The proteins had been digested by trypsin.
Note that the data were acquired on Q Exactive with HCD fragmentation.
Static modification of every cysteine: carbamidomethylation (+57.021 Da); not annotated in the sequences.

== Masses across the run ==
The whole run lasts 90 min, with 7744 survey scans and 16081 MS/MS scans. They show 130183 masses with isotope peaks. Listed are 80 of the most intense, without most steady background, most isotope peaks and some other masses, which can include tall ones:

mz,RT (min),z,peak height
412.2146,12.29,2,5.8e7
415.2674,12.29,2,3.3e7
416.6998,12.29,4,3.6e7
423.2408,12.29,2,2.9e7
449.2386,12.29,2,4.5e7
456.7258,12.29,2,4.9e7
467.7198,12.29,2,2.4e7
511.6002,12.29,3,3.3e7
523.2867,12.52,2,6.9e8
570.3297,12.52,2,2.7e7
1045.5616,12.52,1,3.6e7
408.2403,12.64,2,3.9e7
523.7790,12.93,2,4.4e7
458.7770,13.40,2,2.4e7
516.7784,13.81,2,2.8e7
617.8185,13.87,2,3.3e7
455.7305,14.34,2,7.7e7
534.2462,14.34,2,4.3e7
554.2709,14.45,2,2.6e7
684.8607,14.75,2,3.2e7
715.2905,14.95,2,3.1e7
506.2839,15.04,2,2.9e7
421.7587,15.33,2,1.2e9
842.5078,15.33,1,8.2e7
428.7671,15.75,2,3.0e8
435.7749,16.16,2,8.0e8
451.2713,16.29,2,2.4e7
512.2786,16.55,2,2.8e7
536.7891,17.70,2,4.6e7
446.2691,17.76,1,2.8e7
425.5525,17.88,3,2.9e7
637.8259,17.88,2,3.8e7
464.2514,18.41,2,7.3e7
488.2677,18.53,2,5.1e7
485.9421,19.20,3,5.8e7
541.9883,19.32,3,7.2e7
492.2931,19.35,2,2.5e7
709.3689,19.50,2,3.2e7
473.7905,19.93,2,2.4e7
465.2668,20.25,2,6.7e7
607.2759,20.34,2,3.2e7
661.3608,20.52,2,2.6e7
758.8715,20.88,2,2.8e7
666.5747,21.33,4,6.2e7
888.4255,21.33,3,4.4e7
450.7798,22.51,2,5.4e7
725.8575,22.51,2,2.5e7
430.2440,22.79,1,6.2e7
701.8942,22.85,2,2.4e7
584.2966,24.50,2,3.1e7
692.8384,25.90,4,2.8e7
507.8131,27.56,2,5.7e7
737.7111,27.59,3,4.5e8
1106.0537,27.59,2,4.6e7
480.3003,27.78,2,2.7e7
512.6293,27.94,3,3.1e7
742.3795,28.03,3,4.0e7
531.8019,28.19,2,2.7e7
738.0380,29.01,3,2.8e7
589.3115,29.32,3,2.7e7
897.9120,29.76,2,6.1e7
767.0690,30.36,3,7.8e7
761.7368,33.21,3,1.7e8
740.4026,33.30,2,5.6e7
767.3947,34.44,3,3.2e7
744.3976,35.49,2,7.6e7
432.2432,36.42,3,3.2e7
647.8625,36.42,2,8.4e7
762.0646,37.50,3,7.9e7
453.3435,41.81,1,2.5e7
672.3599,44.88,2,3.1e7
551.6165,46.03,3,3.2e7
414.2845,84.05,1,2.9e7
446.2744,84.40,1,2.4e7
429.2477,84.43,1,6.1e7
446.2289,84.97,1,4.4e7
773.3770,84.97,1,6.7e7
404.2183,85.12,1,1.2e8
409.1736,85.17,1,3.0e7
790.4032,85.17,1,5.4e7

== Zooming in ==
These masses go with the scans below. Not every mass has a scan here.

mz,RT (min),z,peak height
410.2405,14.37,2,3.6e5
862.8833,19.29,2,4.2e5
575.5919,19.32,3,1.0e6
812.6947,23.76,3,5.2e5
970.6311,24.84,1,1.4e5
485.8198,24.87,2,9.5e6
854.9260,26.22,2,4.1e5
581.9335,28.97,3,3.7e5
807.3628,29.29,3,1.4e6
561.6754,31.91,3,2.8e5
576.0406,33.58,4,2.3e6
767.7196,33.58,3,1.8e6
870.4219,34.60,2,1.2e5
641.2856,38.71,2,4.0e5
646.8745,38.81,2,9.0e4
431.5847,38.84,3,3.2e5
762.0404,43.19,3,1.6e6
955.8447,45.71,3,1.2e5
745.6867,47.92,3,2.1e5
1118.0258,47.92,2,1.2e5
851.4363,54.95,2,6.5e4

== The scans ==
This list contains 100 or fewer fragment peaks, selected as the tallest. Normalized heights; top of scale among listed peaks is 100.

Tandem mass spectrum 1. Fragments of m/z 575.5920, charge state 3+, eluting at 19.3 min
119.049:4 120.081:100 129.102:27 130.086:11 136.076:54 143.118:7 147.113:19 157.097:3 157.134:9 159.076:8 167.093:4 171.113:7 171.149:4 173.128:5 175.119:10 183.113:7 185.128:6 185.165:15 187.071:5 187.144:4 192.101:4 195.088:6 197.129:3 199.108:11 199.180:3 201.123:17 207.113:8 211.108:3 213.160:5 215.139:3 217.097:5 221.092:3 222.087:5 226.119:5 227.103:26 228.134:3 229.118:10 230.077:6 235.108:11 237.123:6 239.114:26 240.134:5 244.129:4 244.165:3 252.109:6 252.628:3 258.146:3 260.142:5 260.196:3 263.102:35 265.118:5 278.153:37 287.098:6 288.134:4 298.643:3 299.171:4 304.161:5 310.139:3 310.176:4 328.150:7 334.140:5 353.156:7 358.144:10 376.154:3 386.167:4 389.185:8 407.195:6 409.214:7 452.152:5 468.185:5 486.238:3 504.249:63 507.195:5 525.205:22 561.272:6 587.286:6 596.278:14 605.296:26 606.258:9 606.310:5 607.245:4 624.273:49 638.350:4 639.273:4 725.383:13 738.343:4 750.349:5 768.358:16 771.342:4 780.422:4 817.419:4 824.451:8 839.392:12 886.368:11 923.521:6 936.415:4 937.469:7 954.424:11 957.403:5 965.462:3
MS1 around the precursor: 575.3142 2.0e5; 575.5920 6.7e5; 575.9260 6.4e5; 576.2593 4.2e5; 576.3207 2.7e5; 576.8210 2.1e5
Candidate sequences:
#1 THNDGVFDAYTPEMK - 0.99
Matched peaks: 147.113 (y1); 278.153 (y2); 407.195 (y3); 504.249 (y4); 252.628 (y4++); 605.296 (y5); 768.358 (y6); 839.392 (y7); 954.424 (y8); 239.114 (b2); 353.156 (b3); 468.185 (b4); 525.205 (b5); 263.102 (b5++); 624.273 (b6); 771.342 (b7); 886.368 (b8); 957.403 (b9); 129.102 (y1-H2O); 130.086 (y1-NH3); 260.142 (y2-H2O); 389.185 (y3-H2O); 486.238 (y4-H2O); 587.286 (y5-H2O); 750.349 (y6-H2O); 936.415 (y8-H2O); 507.195 (b5-H2O); 606.258 (b6-H2O); 607.245 (b6-NH3); 596.278 (a6); 157.097 (int. GV); 159.076 (int. DA-CO); 171.113 (int. TP-CO); 187.071 (int. DA); 199.108 (int. TP); 207.113 (int. AY-CO); 227.103 (int. PE); 230.077 (int. ND); 235.108 (int. AY); 237.123 (int. YT-CO); 252.109 (int. HN); 265.118 (int. YT); 287.098 (int. NDG); 310.139 (int. TPE-H2O); 328.150 (int. TPE); 334.140 (int. FDA); 358.144 (int. PEM); 386.167 (int. NDGV); 120.081 (imm. F); 136.076 (imm. Y)

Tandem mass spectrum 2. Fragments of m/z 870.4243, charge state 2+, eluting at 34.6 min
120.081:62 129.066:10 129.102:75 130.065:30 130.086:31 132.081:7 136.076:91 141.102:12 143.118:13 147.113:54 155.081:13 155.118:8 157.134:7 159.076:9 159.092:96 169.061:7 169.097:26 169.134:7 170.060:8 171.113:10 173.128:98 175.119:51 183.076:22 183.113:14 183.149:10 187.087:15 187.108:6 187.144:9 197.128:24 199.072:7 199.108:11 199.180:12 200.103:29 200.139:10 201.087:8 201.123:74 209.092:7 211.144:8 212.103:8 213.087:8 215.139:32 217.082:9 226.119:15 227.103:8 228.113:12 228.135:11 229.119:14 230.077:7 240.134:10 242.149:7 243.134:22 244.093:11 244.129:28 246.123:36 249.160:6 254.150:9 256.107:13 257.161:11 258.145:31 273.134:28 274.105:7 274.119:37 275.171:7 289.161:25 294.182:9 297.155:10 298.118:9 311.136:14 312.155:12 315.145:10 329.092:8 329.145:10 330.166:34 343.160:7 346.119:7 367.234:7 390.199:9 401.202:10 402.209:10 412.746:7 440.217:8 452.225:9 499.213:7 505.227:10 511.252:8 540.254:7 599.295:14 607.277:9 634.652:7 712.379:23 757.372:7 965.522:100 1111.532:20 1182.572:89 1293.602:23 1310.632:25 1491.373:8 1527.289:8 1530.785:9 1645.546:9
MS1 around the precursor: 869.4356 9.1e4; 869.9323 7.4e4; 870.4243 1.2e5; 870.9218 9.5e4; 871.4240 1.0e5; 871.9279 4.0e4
Candidate sequences:
#1 GVSWQGCPGVLFYNR - 0.99
Matched peaks: 175.119 (y1); 289.161 (y2); 452.225 (y3); 599.295 (y4); 712.379 (y5); 965.522 (y8); 1182.572 (y10); 1310.632 (y11); 244.129 (b3); 1293.602 (y11-NH3); 226.119 (b3-H2O); 540.254 (b5-H2O); 129.102 (a2); 254.150 (int. PGV); 346.119 (int. QGC); 367.234 (int. PGVL); 120.081 (imm. F); 136.076 (imm. Y); 159.092 (imm. W)

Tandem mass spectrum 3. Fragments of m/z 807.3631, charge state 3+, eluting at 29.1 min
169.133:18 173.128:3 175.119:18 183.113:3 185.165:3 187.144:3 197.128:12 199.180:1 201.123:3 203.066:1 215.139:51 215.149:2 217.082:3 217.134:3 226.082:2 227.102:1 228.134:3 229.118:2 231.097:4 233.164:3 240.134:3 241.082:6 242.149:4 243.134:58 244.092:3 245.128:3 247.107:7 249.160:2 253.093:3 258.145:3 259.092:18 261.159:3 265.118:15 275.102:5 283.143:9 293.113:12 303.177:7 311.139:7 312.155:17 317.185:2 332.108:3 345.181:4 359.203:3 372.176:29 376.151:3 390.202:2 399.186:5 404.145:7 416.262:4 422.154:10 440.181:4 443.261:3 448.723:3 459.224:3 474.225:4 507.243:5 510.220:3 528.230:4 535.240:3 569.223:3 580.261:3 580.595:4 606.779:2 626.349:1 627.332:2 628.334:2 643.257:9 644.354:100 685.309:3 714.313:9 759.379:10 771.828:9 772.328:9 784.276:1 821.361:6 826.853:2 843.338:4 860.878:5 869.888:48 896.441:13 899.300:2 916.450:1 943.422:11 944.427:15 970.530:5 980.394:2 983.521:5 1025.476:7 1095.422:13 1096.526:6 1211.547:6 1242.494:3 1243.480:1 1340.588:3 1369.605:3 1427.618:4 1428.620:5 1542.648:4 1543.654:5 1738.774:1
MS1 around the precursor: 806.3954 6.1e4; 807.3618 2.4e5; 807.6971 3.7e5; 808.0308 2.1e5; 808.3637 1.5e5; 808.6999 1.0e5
Candidate sequences:
#1 IEEYFPVDSEDAEHDPMLQR - 0.99
Matched peaks: 175.119 (y1); 303.177 (y2); 416.262 (y3); 644.354 (y5); 759.379 (y6); 896.441 (y7); 448.723 (y7++); 1025.476 (y8); 1096.526 (y9); 1211.547 (y10); 1340.588 (y11); 1427.618 (y12); 714.313 (y12++); 1542.648 (y13); 771.828 (y13++); 821.361 (y14++); 1738.774 (y15); 869.888 (y15++); 943.422 (y16++); 243.134 (b2); 372.176 (b3); 535.240 (b4); 627.332 (y5-NH3); 860.878 (y15-H2O++); 215.139 (a2); 507.243 (a4); 169.133 (int. PV-CO); 197.128 (int. PV); 203.066 (int. DS); 217.082 (int. SE); 217.134 (int. FP-CO); 231.097 (int. EE-CO); 241.082 (int. EE-H2O); 242.149 (int. LQ); 245.128 (int. FP); 253.093 (int. HD); 259.092 (int. EE); 265.118 (int. EY-CO); 275.102 (int. EY-H2O); 283.143 (int. YF-CO); 293.113 (int. EY); 311.139 (int. YF); 312.155 (int. PVD); 332.108 (int. DSE); 399.186 (int. PVDS); 404.145 (int. EEY-H2O); 422.154 (int. EEY); 440.181 (int. EYF); 459.224 (int. FPVD); 528.230 (int. PVDSE); 569.223 (int. EEYF); 643.257 (int. PVDSED); 772.328 (y13++ M+1); 1428.620 (y12 M+1); 1543.654 (y13 M+1)

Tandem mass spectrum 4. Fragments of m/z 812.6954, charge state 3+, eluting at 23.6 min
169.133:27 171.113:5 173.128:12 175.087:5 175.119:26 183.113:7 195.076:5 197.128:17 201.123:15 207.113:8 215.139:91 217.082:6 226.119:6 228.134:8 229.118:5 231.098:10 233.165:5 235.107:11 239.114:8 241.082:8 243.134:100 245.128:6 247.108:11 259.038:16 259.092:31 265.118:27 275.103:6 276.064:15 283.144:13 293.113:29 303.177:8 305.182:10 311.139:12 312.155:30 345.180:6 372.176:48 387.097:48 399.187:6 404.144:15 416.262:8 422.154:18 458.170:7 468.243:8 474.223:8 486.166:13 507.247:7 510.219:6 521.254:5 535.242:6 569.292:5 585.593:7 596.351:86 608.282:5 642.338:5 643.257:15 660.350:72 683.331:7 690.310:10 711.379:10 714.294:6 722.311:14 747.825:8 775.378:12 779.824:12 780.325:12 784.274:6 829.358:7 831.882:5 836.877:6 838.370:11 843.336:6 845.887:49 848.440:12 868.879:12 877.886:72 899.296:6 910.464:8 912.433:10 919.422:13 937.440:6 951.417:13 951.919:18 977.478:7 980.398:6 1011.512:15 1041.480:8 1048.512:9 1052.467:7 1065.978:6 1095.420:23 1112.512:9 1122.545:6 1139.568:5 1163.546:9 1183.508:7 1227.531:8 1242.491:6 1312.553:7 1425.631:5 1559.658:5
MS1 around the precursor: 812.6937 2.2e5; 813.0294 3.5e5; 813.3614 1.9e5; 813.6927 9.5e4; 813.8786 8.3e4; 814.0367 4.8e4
Against scan 3, this peptide measures about 16.00 Da heavier. Shared peaks include scan 3's b2, b3, b4, y1, y2 and y3. Moved by the same mass: scan 3's y5 to 660.350, y6 to 775.378, y7 to 912.433, y8 to 1041.480, y9 to 1112.512.
Candidate sequences:
#1 IEEYFPVDSEDAEHDPM[Oxidation]LQR - 0.99
Matched peaks: 175.119 (y1); 303.177 (y2); 416.262 (y3); 660.350 (y5); 775.378 (y6); 912.433 (y7); 1041.480 (y8); 1112.512 (y9); 1227.531 (y10); 722.311 (y12++); 779.824 (y13++); 829.358 (y14++); 877.886 (y15++); 951.417 (y16++); 243.134 (b2); 372.176 (b3); 535.242 (b4); 596.351 (y5-CH4SO); 711.379 (y6-CH4SO); 848.440 (y7-CH4SO); 977.478 (y8-CH4SO); 1048.512 (y9-CH4SO); 1163.546 (y10-CH4SO); 690.310 (y12-CH4SO++); 747.825 (y13-CH4SO++); 845.887 (y15-CH4SO++); 868.879 (y15-H2O++); 919.422 (y16-CH4SO++); 215.139 (a2); 507.247 (a4); 312.155 (int. PVD); 399.187 (int. PVDS); 404.144 (int. EEY-H2O); 422.154 (int. EEY); 643.257 (int. PVDSED); 780.325 (y13++ M+1); 951.919 (y16++ M+1)

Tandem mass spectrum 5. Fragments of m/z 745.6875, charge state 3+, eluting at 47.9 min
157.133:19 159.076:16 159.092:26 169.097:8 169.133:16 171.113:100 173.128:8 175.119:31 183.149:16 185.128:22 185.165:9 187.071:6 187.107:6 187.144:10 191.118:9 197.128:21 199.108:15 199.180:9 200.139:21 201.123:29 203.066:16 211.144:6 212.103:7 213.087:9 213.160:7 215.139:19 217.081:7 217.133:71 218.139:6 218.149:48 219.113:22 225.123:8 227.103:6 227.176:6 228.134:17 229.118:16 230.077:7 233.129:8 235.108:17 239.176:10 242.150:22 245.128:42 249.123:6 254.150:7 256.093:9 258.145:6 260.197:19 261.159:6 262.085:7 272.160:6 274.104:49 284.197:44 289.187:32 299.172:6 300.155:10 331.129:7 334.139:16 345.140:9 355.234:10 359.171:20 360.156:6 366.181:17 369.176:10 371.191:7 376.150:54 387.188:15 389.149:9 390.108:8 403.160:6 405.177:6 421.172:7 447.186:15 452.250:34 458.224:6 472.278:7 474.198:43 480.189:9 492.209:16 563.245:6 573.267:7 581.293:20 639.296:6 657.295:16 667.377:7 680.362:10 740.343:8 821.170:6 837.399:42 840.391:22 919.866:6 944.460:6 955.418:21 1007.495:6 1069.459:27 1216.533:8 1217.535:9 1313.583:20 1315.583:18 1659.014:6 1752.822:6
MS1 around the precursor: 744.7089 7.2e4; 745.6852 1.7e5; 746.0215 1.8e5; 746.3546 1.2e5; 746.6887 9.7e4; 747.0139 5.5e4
Candidate sequences:
#1 AVLASDAFFPFNDCVEYAAK - 0.99
Matched peaks: 218.149 (y2); 289.187 (y3); 452.250 (y4); 581.293 (y5); 680.362 (y6); 840.391 (y7); 955.418 (y8); 1069.459 (y9); 1216.533 (y10); 1313.583 (y11); 657.295 (y11++); 171.113 (b2); 284.197 (b3); 355.234 (b4); 200.139 (y2-H2O); 201.123 (y2-NH3); 272.160 (y3-NH3); 256.093 (int. ASD-H2O); 274.104 (int. ASD); 334.139 (int. DAF); 345.140 (int. ASDA); 359.171 (int. PFN); 366.181 (int. AFF); 387.188 (int. LASD); 389.149 (int. CVE); 390.108 (int. NDC); 421.172 (int. SDAF); 474.198 (int. PFND); 1217.535 (y10 M+1)

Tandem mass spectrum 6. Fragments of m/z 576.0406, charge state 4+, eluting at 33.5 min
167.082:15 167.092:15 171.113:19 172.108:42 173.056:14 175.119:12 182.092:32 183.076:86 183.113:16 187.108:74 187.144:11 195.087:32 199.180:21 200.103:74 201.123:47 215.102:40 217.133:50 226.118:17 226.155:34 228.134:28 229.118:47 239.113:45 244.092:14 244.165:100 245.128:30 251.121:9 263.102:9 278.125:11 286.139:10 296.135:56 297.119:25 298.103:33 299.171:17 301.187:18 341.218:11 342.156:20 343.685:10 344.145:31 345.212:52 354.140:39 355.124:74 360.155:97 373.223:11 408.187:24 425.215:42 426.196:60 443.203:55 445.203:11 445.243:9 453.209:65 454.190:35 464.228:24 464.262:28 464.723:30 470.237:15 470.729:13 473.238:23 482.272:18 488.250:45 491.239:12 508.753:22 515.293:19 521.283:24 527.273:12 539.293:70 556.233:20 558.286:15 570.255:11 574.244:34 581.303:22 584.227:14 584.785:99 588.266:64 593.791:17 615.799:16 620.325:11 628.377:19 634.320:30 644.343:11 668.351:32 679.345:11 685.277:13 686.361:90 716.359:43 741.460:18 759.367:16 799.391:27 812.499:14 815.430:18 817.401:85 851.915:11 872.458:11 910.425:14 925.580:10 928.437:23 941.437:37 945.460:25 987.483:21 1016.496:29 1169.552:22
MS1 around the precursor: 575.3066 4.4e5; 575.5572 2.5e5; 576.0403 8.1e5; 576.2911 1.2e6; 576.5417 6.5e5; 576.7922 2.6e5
Candidate sequences:
#1 QADGVKPFDLDVAQMFGHTPK - 0.99
Matched peaks: 244.165 (y2); 345.212 (y3); 482.272 (y4); 539.293 (y5); 686.361 (y6); 343.685 (y6++); 817.401 (y7); 945.460 (y8); 473.238 (y8++); 1016.496 (y9); 508.753 (y9++); 558.286 (y10++); 615.799 (y11++); 851.915 (y15++); 200.103 (b2); 593.791 (b11++); 226.155 (y2-H2O); 464.262 (y4-H2O); 521.283 (y5-H2O); 668.351 (y6-H2O); 799.391 (y7-H2O); 928.437 (y8-NH3); 464.228 (y8-H2O++); 464.723 (y8-NH3++); 182.092 (b2-H2O); 183.076 (b2-NH3); 297.119 (b3-H2O); 298.103 (b3-NH3); 354.140 (b4-H2O); 355.124 (b4-NH3); 453.209 (b5-H2O); 454.190 (b5-NH3); 581.303 (b6-H2O); 679.345 (b7-NH3); 941.437 (b9-NH3); 470.729 (b9-H2O++); 527.273 (b10-H2O++); 1169.552 (b11-NH3); 584.785 (b11-H2O++); 634.320 (b12-H2O++); 172.108 (a2); 167.092 (int. GH-CO); 171.113 (int. VA); 173.056 (int. DG); 187.108 (int. DV-CO); 195.087 (int. GH); 201.123 (int. DL-CO); 215.102 (int. DV); 217.133 (int. PF-CO); 229.118 (int. DL); 239.113 (int. HT); 244.092 (int. ADG); 245.128 (int. PF); 263.102 (int. FD); 278.125 (int. GHT-H2O); 286.139 (int. DVA); 296.135 (int. GHT); 299.171 (int. VAQ); 342.156 (int. FGH); 344.145 (int. DLD); 360.155 (int. PFD); 373.223 (int. KPF); 443.203 (int. FGHT); 488.250 (int. KPFD); 588.266 (int. PFDLD)

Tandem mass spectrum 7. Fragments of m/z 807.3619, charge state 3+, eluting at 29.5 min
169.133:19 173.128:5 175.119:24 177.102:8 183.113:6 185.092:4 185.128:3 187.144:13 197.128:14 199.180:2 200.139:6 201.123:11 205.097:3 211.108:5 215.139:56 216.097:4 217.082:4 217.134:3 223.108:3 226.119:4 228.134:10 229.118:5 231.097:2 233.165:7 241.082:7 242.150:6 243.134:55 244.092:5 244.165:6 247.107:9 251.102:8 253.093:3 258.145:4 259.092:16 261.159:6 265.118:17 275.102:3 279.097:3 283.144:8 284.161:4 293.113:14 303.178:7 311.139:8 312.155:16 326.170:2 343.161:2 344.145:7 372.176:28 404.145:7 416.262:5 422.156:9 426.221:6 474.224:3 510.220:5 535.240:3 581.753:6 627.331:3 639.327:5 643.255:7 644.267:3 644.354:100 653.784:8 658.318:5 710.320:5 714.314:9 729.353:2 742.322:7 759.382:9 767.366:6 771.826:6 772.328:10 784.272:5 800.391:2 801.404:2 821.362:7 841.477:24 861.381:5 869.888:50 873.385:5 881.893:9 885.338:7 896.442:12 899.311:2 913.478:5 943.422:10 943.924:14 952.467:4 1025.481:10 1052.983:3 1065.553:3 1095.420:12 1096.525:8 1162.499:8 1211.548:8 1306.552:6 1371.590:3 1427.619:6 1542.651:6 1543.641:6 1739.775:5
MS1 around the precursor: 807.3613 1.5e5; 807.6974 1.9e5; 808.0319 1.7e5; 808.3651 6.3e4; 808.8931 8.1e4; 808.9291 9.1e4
The same precursor as scan 3 and at about the same time. The peaks in common include scan 3's y10, y12, y12++, y13, y13++, y14++, y15++ and y16++.
Candidate sequences:
#1 IEEYFPVDSEDAEHDPMLQR - 0.99
Matched peaks: 175.119 (y1); 303.178 (y2); 416.262 (y3); 644.354 (y5); 759.382 (y6); 896.442 (y7); 1025.481 (y8); 1096.525 (y9); 1211.548 (y10); 1427.619 (y12); 714.314 (y12++); 1542.651 (y13); 771.826 (y13++); 821.362 (y14++); 869.888 (y15++); 943.422 (y16++); 243.134 (b2); 372.176 (b3); 535.240 (b4); 627.331 (y5-NH3); 861.381 (y15-NH3++); 1306.552 (b11-H2O); 215.139 (a2); 169.133 (int. PV-CO); 197.128 (int. PV); 217.082 (int. SE); 231.097 (int. EE-CO); 241.082 (int. EE-H2O); 242.150 (int. LQ); 253.093 (int. HD); 259.092 (int. EE); 265.118 (int. EY-CO); 275.102 (int. EY-H2O); 283.144 (int. YF-CO); 293.113 (int. EY); 311.139 (int. YF); 312.155 (int. PVD); 404.145 (int. EEY-H2O); 422.156 (int. EEY); 643.255 (int. PVDSED); 772.328 (y13++ M+1); 943.924 (y16++ M+1); 1543.641 (y13 M+1)

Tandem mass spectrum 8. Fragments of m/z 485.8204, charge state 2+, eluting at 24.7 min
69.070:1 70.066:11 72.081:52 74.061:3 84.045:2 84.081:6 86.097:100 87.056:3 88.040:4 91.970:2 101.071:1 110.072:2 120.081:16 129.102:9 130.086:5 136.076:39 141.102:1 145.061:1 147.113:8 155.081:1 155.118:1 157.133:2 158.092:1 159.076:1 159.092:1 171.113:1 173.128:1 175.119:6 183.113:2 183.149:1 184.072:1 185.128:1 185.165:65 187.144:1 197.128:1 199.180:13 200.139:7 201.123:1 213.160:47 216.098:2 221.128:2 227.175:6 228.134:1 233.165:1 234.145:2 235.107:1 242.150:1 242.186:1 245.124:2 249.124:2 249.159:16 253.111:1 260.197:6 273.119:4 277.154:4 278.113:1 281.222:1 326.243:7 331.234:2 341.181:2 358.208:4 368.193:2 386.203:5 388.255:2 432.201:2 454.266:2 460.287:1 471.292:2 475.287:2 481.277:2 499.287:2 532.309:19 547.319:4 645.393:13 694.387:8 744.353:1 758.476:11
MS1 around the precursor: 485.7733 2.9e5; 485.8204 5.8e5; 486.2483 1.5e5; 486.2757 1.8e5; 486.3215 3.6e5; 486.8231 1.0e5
Candidate sequences:
#1 VLLLGSGALK - 0.99
Matched peaks: 147.113 (y1); 260.197 (y2); 331.234 (y3); 388.255 (y4); 475.287 (y5); 532.309 (y6); 645.393 (y7); 758.476 (y8); 213.160 (b2); 326.243 (b3); 129.102 (y1-H2O); 130.086 (y1-NH3); 242.186 (y2-H2O); 185.165 (a2); 145.061 (int. GS); 157.133 (int. AL-CO); 171.113 (int. LG); 185.128 (int. AL); 199.180 (int. LL-CO); 216.098 (int. SGA); 227.175 (int. LL); 242.150 (int. GAL); 273.119 (int. GSGA); 72.081 (imm. V); 84.081 (imm. K-NH3); 86.097 (imm. L/I)

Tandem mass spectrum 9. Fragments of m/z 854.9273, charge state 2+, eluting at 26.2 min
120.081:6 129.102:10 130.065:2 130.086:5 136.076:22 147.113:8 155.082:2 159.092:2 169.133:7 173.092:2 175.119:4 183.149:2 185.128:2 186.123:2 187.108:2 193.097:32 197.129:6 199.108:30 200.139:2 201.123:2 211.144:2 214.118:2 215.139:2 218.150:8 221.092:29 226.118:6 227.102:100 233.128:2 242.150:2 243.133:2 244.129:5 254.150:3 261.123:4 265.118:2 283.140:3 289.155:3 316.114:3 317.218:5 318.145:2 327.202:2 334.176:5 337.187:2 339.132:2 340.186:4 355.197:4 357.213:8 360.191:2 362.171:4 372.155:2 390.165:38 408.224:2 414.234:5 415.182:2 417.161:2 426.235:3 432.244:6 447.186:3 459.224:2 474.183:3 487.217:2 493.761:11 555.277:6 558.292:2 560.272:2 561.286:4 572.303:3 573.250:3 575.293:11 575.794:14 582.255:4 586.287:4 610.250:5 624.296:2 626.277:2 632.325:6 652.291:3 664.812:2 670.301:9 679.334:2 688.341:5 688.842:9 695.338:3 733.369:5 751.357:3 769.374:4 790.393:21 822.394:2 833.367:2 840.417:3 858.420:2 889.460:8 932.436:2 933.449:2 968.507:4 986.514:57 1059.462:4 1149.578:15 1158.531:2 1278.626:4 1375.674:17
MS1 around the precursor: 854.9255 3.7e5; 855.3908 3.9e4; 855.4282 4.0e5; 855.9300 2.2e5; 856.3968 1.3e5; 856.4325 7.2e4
Candidate sequences:
#1 GYIPEYPVGTAEDVAK - 0.99
Matched peaks: 147.113 (y1); 218.150 (y2); 317.218 (y3); 432.244 (y4); 561.286 (y5); 632.325 (y6); 733.369 (y7); 790.393 (y8); 889.460 (y9); 986.514 (y10); 493.761 (y10++); 1149.578 (y11); 575.293 (y11++); 1278.626 (y12); 1375.674 (y13); 688.341 (y13++); 221.092 (b2); 334.176 (b3); 560.272 (b5); 129.102 (y1-H2O); 130.086 (y1-NH3); 200.139 (y2-H2O); 201.123 (y2-NH3); 414.234 (y4-H2O); 968.507 (y10-H2O); 679.334 (y13-H2O++); 193.097 (a2); 155.082 (int. TA-H2O); 169.133 (int. PV-CO); 173.092 (int. TA); 183.149 (int. IP-CO); 197.129 (int. PV); 199.108 (int. PE-CO); 211.144 (int. IP); 227.102 (int. PE); 233.128 (int. YP-CO); 254.150 (int. PVG); 261.123 (int. YP); 316.114 (int. AED); 340.186 (int. IPE); 355.197 (int. PVGT); 360.191 (int. YPV); 372.155 (int. PEY-H2O); 390.165 (int. PEY); 415.182 (int. AEDV); 417.161 (int. TAED); 426.235 (int. PVGTA); 487.217 (int. PEYP); 555.277 (int. PVGTAE); 586.287 (int. PEYPV); 136.076 (imm. Y); 575.794 (y11++ M+1)

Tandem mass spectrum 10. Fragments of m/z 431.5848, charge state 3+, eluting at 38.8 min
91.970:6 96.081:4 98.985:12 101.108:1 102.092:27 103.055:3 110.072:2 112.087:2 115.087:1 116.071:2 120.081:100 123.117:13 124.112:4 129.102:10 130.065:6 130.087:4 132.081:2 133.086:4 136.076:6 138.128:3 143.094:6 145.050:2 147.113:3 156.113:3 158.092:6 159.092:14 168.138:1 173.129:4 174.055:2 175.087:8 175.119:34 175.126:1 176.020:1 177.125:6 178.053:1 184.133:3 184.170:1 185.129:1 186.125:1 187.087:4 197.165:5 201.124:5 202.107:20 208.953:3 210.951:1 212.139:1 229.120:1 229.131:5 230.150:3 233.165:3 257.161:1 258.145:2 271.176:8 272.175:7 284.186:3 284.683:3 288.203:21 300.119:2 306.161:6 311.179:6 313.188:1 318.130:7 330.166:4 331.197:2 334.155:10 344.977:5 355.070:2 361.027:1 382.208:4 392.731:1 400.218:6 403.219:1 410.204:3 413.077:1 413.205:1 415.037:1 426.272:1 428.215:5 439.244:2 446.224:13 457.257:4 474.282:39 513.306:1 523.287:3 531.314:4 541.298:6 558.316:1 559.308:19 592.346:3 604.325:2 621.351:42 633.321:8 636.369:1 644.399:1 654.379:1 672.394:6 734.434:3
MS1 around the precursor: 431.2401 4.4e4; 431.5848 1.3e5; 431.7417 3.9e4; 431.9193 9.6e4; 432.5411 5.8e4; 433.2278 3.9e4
Candidate sequences:
#1 KTTDLLFWLR - 0.99
Matched peaks: 175.119 (y1); 288.203 (y2); 474.282 (y3); 621.351 (y4); 311.179 (y4++); 734.434 (y5); 230.150 (b2); 331.197 (b3); 446.224 (b4); 559.308 (b5); 672.394 (b6); 158.092 (y1-NH3); 271.176 (y2-NH3); 457.257 (y3-NH3); 229.131 (y3-NH3++); 604.325 (y4-NH3); 212.139 (b2-H2O); 313.188 (b3-H2O); 428.215 (b4-H2O); 541.298 (b5-H2O); 654.379 (b6-H2O); 101.108 (a1); 531.314 (a5); 644.399 (a6); 201.124 (int. DL-CO); 229.120 (int. DL); 300.119 (int. TTD-H2O); 306.161 (int. FW-CO); 318.130 (int. TTD); 330.166 (int. TDL); 334.155 (int. FW); 112.087 (imm. R-NH3); 120.081 (imm. F); 159.092 (imm. W)

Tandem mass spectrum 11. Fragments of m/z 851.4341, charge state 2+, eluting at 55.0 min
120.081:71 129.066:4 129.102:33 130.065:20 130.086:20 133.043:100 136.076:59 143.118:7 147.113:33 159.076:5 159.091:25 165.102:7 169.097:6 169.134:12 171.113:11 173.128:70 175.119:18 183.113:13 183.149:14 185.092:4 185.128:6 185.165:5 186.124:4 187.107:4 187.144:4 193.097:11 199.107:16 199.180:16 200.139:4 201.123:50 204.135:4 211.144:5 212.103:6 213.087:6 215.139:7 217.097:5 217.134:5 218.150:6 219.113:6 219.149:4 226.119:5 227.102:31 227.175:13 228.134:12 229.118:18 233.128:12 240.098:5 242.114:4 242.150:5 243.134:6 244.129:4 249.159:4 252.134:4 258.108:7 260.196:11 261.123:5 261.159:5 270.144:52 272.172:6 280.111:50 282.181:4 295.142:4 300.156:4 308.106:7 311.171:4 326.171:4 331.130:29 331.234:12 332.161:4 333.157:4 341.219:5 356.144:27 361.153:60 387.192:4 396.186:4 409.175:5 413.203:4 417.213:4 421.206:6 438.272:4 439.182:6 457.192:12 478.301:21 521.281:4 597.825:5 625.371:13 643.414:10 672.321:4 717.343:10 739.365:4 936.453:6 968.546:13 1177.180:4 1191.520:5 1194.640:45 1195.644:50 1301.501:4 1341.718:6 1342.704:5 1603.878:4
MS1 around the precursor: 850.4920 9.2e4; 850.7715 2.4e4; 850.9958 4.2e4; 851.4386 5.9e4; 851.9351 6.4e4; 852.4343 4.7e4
Candidate sequences:
#1 SLCFPEETLFFALK - 0.99
Matched peaks: 147.113 (y1); 260.196 (y2); 331.234 (y3); 478.301 (y4); 625.371 (y5); 968.546 (y8); 1194.640 (y10); 597.825 (y10++); 1341.718 (y11); 201.123 (b2); 361.153 (b3); 129.102 (y1-H2O); 130.086 (y1-NH3); 183.113 (b2-H2O); 173.128 (a2); 333.157 (a3); 356.144 (int. PEE); 457.192 (int. PEET); 717.343 (int. PEETLF); 120.081 (imm. F); 133.043 (imm. C(cam)); 1195.644 (y10 M+1)

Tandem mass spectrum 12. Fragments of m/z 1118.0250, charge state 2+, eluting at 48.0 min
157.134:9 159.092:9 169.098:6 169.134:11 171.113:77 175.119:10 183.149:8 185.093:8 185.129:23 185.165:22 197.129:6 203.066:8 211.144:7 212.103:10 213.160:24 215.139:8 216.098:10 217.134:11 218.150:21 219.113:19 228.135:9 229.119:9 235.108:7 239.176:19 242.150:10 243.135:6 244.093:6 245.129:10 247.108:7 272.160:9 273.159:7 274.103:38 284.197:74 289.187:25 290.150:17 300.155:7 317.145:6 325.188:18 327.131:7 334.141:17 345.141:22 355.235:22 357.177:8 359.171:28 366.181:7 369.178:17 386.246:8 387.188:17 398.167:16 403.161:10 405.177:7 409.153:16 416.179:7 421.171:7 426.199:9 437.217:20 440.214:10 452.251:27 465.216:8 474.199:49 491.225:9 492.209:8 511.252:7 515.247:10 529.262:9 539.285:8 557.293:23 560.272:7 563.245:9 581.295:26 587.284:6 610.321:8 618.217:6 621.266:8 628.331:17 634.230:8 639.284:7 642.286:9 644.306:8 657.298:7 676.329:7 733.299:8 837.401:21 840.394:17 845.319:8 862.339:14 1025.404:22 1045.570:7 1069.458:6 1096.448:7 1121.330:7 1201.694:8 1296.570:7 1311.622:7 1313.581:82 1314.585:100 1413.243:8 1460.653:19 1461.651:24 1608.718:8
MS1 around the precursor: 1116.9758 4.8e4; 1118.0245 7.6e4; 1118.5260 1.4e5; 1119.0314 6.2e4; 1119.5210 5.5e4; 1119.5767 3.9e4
The same neutral mass as scan 5, in a different charge state and at about the same time. Recurring here: that scan's y2, y3, y4, y5, y7, y9, y11 and y11++.
Candidate sequences:
#1 AVLASDAFFPFNDCVEYAAK - 0.99
Matched peaks: 218.150 (y2); 289.187 (y3); 452.251 (y4); 581.295 (y5); 840.394 (y7); 1069.458 (y9); 1313.581 (y11); 657.298 (y11++); 1460.653 (y12); 171.113 (b2); 284.197 (b3); 355.235 (b4); 557.293 (b6); 628.331 (b7); 272.160 (y3-NH3); 539.285 (b6-H2O); 610.321 (b7-H2O); 274.103 (int. ASD); 334.141 (int. DAF); 345.141 (int. ASDA); 359.171 (int. PFN); 366.181 (int. AFF); 387.188 (int. LASD); 421.171 (int. SDAF); 474.199 (int. PFND); 634.230 (int. PFNDC); 733.299 (int. PFNDCV); 1314.585 (y11 M+1); 1461.651 (y12 M+1)

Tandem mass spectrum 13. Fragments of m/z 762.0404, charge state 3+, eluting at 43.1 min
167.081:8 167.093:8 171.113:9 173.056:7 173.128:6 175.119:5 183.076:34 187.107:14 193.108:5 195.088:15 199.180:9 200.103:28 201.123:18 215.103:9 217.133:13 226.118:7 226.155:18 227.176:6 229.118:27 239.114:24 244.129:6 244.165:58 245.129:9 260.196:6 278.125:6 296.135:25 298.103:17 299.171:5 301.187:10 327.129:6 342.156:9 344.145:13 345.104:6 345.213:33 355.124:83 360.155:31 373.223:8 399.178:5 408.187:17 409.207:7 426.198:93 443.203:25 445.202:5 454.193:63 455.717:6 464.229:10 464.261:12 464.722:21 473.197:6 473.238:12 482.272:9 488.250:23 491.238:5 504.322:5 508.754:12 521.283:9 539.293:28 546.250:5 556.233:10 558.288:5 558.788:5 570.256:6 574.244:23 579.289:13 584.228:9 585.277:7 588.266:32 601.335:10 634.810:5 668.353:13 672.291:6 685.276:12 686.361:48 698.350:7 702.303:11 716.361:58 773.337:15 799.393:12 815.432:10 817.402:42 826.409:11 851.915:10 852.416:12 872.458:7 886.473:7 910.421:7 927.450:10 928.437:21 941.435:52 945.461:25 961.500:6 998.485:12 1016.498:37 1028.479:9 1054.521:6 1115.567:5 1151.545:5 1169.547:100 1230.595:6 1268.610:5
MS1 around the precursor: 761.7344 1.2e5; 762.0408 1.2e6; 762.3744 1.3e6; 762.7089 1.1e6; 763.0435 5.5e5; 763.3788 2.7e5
Relative to scan 6, this peptide measures about 17.03 Da lighter. Shared peaks include scan 6's y6, y7, y8, y8++, y9, y9++, y10++ and y15++. Shifted by that mass, divided by the ion's charge: that scan's b11++ to 585.277.
Candidate sequences:
#1 [Gln->pyro-Glu]-QADGVKPFDLDVAQMFGHTPK - 0.99
Matched peaks: 244.165 (y2); 345.213 (y3); 482.272 (y4); 539.293 (y5); 686.361 (y6); 817.402 (y7); 409.207 (y7++); 945.461 (y8); 473.238 (y8++); 1016.498 (y9); 508.754 (y9++); 1115.567 (y10); 558.288 (y10++); 1230.595 (y11); 851.915 (y15++); 183.076 (b2); 298.103 (b3); 355.124 (b4); 454.193 (b5); 826.409 (b8); 941.435 (b9); 1054.521 (b10); 1169.547 (b11); 585.277 (b11++); 1268.610 (b12); 634.810 (b12++); 226.155 (y2-H2O); 464.261 (y4-H2O); 521.283 (y5-H2O); 668.353 (y6-H2O); 799.393 (y7-H2O); 927.450 (y8-H2O); 928.437 (y8-NH3); 464.229 (y8-H2O++); 464.722 (y8-NH3++); 998.485 (y9-H2O); 1151.545 (b11-H2O); 327.129 (a4); 426.198 (a5); 167.093 (int. GH-CO); 171.113 (int. VA); 173.056 (int. DG); 187.107 (int. DV-CO); 195.088 (int. GH); 200.103 (int. AQ); 201.123 (int. DL-CO); 215.103 (int. DV); 217.133 (int. PF-CO); 229.118 (int. DL); 239.114 (int. HT); 245.129 (int. PF); 278.125 (int. GHT-H2O); 296.135 (int. GHT); 299.171 (int. VAQ); 342.156 (int. FGH); 344.145 (int. DLD); 360.155 (int. PFD); 373.223 (int. KPF); 443.203 (int. FGHT); 473.197 (int. MFGH); 488.250 (int. KPFD); 588.266 (int. PFDLD); 558.788 (y10++ M+1); 852.416 (y15++ M+1)

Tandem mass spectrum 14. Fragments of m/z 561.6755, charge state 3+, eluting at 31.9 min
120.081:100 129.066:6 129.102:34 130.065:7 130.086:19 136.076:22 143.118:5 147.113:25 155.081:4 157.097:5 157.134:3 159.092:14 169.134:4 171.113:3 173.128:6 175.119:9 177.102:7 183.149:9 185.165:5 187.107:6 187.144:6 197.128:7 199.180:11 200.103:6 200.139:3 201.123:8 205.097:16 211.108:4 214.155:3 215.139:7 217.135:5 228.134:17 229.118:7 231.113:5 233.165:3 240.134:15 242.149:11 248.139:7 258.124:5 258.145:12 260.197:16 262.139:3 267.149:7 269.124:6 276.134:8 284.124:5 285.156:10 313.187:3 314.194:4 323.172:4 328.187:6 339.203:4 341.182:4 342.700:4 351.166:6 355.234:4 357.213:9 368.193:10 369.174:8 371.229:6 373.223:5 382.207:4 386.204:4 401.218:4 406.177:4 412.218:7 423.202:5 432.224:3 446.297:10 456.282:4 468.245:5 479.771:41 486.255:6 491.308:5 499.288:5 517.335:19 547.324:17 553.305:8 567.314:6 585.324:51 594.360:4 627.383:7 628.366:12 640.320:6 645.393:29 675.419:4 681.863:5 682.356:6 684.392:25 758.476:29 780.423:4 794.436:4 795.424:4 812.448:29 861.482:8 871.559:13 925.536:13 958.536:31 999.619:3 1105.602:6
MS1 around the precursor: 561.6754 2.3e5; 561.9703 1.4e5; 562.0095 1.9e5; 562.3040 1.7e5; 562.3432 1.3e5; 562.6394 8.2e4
Candidate sequences:
#1 KEVEVVQIIQASVIK - 0.99
Matched peaks: 147.113 (y1); 260.197 (y2); 446.297 (y4); 517.335 (y5); 645.393 (y6); 758.476 (y7); 871.559 (y8); 999.619 (y9); 258.145 (b2); 357.213 (b3); 486.255 (b4); 585.324 (b5); 684.392 (b6); 342.700 (b6++); 812.448 (b7); 925.536 (b8); 129.102 (y1-H2O); 130.086 (y1-NH3); 215.139 (y4-NH3++); 627.383 (y6-H2O); 628.366 (y6-NH3); 314.194 (y6-H2O++); 371.229 (y7-NH3++); 491.308 (y9-H2O++); 240.134 (b2-H2O); 339.203 (b3-H2O); 468.245 (b4-H2O); 567.314 (b5-H2O); 794.436 (b7-H2O); 795.424 (b7-NH3); 313.187 (int. IQA); 328.187 (int. VEV); 355.234 (int. QII); 386.204 (int. QASV)

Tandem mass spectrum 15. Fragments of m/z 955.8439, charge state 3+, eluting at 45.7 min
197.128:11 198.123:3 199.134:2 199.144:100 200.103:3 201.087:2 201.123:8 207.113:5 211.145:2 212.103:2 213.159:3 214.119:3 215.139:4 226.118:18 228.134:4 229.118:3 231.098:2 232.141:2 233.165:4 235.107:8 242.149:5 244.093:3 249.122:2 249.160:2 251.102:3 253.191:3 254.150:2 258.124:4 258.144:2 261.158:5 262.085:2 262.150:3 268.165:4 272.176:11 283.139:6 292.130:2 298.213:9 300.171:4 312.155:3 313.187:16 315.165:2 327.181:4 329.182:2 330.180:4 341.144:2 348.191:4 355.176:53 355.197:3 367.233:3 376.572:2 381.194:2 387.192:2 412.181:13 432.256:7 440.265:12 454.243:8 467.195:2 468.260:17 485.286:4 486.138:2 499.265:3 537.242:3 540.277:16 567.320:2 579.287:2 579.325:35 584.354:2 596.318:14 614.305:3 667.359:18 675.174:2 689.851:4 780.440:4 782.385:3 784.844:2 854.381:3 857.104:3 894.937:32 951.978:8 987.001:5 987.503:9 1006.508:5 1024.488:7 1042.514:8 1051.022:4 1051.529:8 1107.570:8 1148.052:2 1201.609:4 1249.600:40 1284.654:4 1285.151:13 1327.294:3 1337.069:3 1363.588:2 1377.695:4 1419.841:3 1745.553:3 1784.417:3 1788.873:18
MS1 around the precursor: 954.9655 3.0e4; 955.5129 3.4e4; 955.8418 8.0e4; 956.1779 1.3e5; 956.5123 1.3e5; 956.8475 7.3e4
Candidate sequences: unassigned

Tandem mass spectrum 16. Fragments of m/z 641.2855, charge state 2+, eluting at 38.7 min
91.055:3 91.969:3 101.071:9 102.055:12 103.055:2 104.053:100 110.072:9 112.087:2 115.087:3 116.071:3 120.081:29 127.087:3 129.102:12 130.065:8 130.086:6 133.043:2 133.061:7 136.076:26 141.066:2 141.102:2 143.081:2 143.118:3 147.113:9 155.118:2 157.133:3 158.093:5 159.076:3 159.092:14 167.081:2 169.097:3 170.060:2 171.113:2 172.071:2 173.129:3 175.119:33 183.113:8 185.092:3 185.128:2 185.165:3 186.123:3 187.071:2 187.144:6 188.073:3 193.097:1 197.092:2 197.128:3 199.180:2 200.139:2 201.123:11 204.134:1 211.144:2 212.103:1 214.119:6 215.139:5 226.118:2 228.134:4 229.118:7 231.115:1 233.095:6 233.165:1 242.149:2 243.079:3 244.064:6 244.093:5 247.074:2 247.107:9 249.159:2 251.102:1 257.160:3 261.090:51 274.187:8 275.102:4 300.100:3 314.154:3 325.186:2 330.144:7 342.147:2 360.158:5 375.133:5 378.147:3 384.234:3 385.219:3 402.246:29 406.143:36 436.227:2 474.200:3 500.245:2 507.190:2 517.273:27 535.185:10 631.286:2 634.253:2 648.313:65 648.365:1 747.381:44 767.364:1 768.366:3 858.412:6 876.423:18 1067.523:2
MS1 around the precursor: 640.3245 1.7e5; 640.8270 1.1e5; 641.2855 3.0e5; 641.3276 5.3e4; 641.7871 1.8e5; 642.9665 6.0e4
Candidate sequences:
#1 [Gln->pyro-Glu]-QYMEVMDQVR - 0.99
Matched peaks: 175.119 (y1); 274.187 (y2); 402.246 (y3); 517.273 (y4); 648.313 (y5); 747.381 (y6); 876.423 (y7); 275.102 (b2); 406.143 (b3); 535.185 (b4); 634.253 (b5); 158.093 (y1-NH3); 257.160 (y2-NH3); 384.234 (y3-H2O); 385.219 (y3-NH3); 500.245 (y4-NH3); 631.286 (y5-NH3); 858.412 (y7-H2O); 247.107 (a2); 378.147 (a3); 507.190 (a4); 200.139 (int. QV-CO); 201.123 (int. EV-CO); 228.134 (int. QV); 229.118 (int. EV); 231.115 (int. VM); 233.095 (int. ME-CO); 243.079 (int. ME-H2O); 244.093 (int. DQ); 247.074 (int. MD); 261.090 (int. ME); 342.147 (int. MEV-H2O); 360.158 (int. MEV); 375.133 (int. MDQ); 474.200 (int. VMDQ); 101.071 (imm. Q); 102.055 (imm. E); 104.053 (imm. M); 112.087 (imm. R-NH3); 136.076 (imm. Y)

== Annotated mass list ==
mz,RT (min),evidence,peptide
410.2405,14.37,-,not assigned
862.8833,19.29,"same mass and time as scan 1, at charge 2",THNDGVFDAYTPEMK
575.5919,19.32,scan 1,THNDGVFDAYTPEMK
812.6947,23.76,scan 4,IEEYFPVDSEDAEHDPM[Oxidation]LQR
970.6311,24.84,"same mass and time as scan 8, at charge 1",VLLLGSGALK
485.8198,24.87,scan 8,VLLLGSGALK
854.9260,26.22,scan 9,GYIPEYPVGTAEDVAK
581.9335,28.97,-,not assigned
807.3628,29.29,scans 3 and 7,IEEYFPVDSEDAEHDPMLQR
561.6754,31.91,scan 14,KEVEVVQIIQASVIK
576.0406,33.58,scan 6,QADGVKPFDLDVAQMFGHTPK
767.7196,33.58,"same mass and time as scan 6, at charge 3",QADGVKPFDLDVAQMFGHTPK
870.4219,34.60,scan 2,GVSWQGCPGVLFYNR
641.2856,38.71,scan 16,[Gln->pyro-Glu]-QYMEVMDQVR
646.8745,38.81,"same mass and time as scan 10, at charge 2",KTTDLLFWLR
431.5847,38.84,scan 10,KTTDLLFWLR
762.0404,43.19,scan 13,[Gln->pyro-Glu]-QADGVKPFDLDVAQMFGHTPK
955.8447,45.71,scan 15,not assigned
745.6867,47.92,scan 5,AVLASDAFFPFNDCVEYAAK
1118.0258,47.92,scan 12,AVLASDAFFPFNDCVEYAAK
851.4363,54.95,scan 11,SLCFPEETLFFALK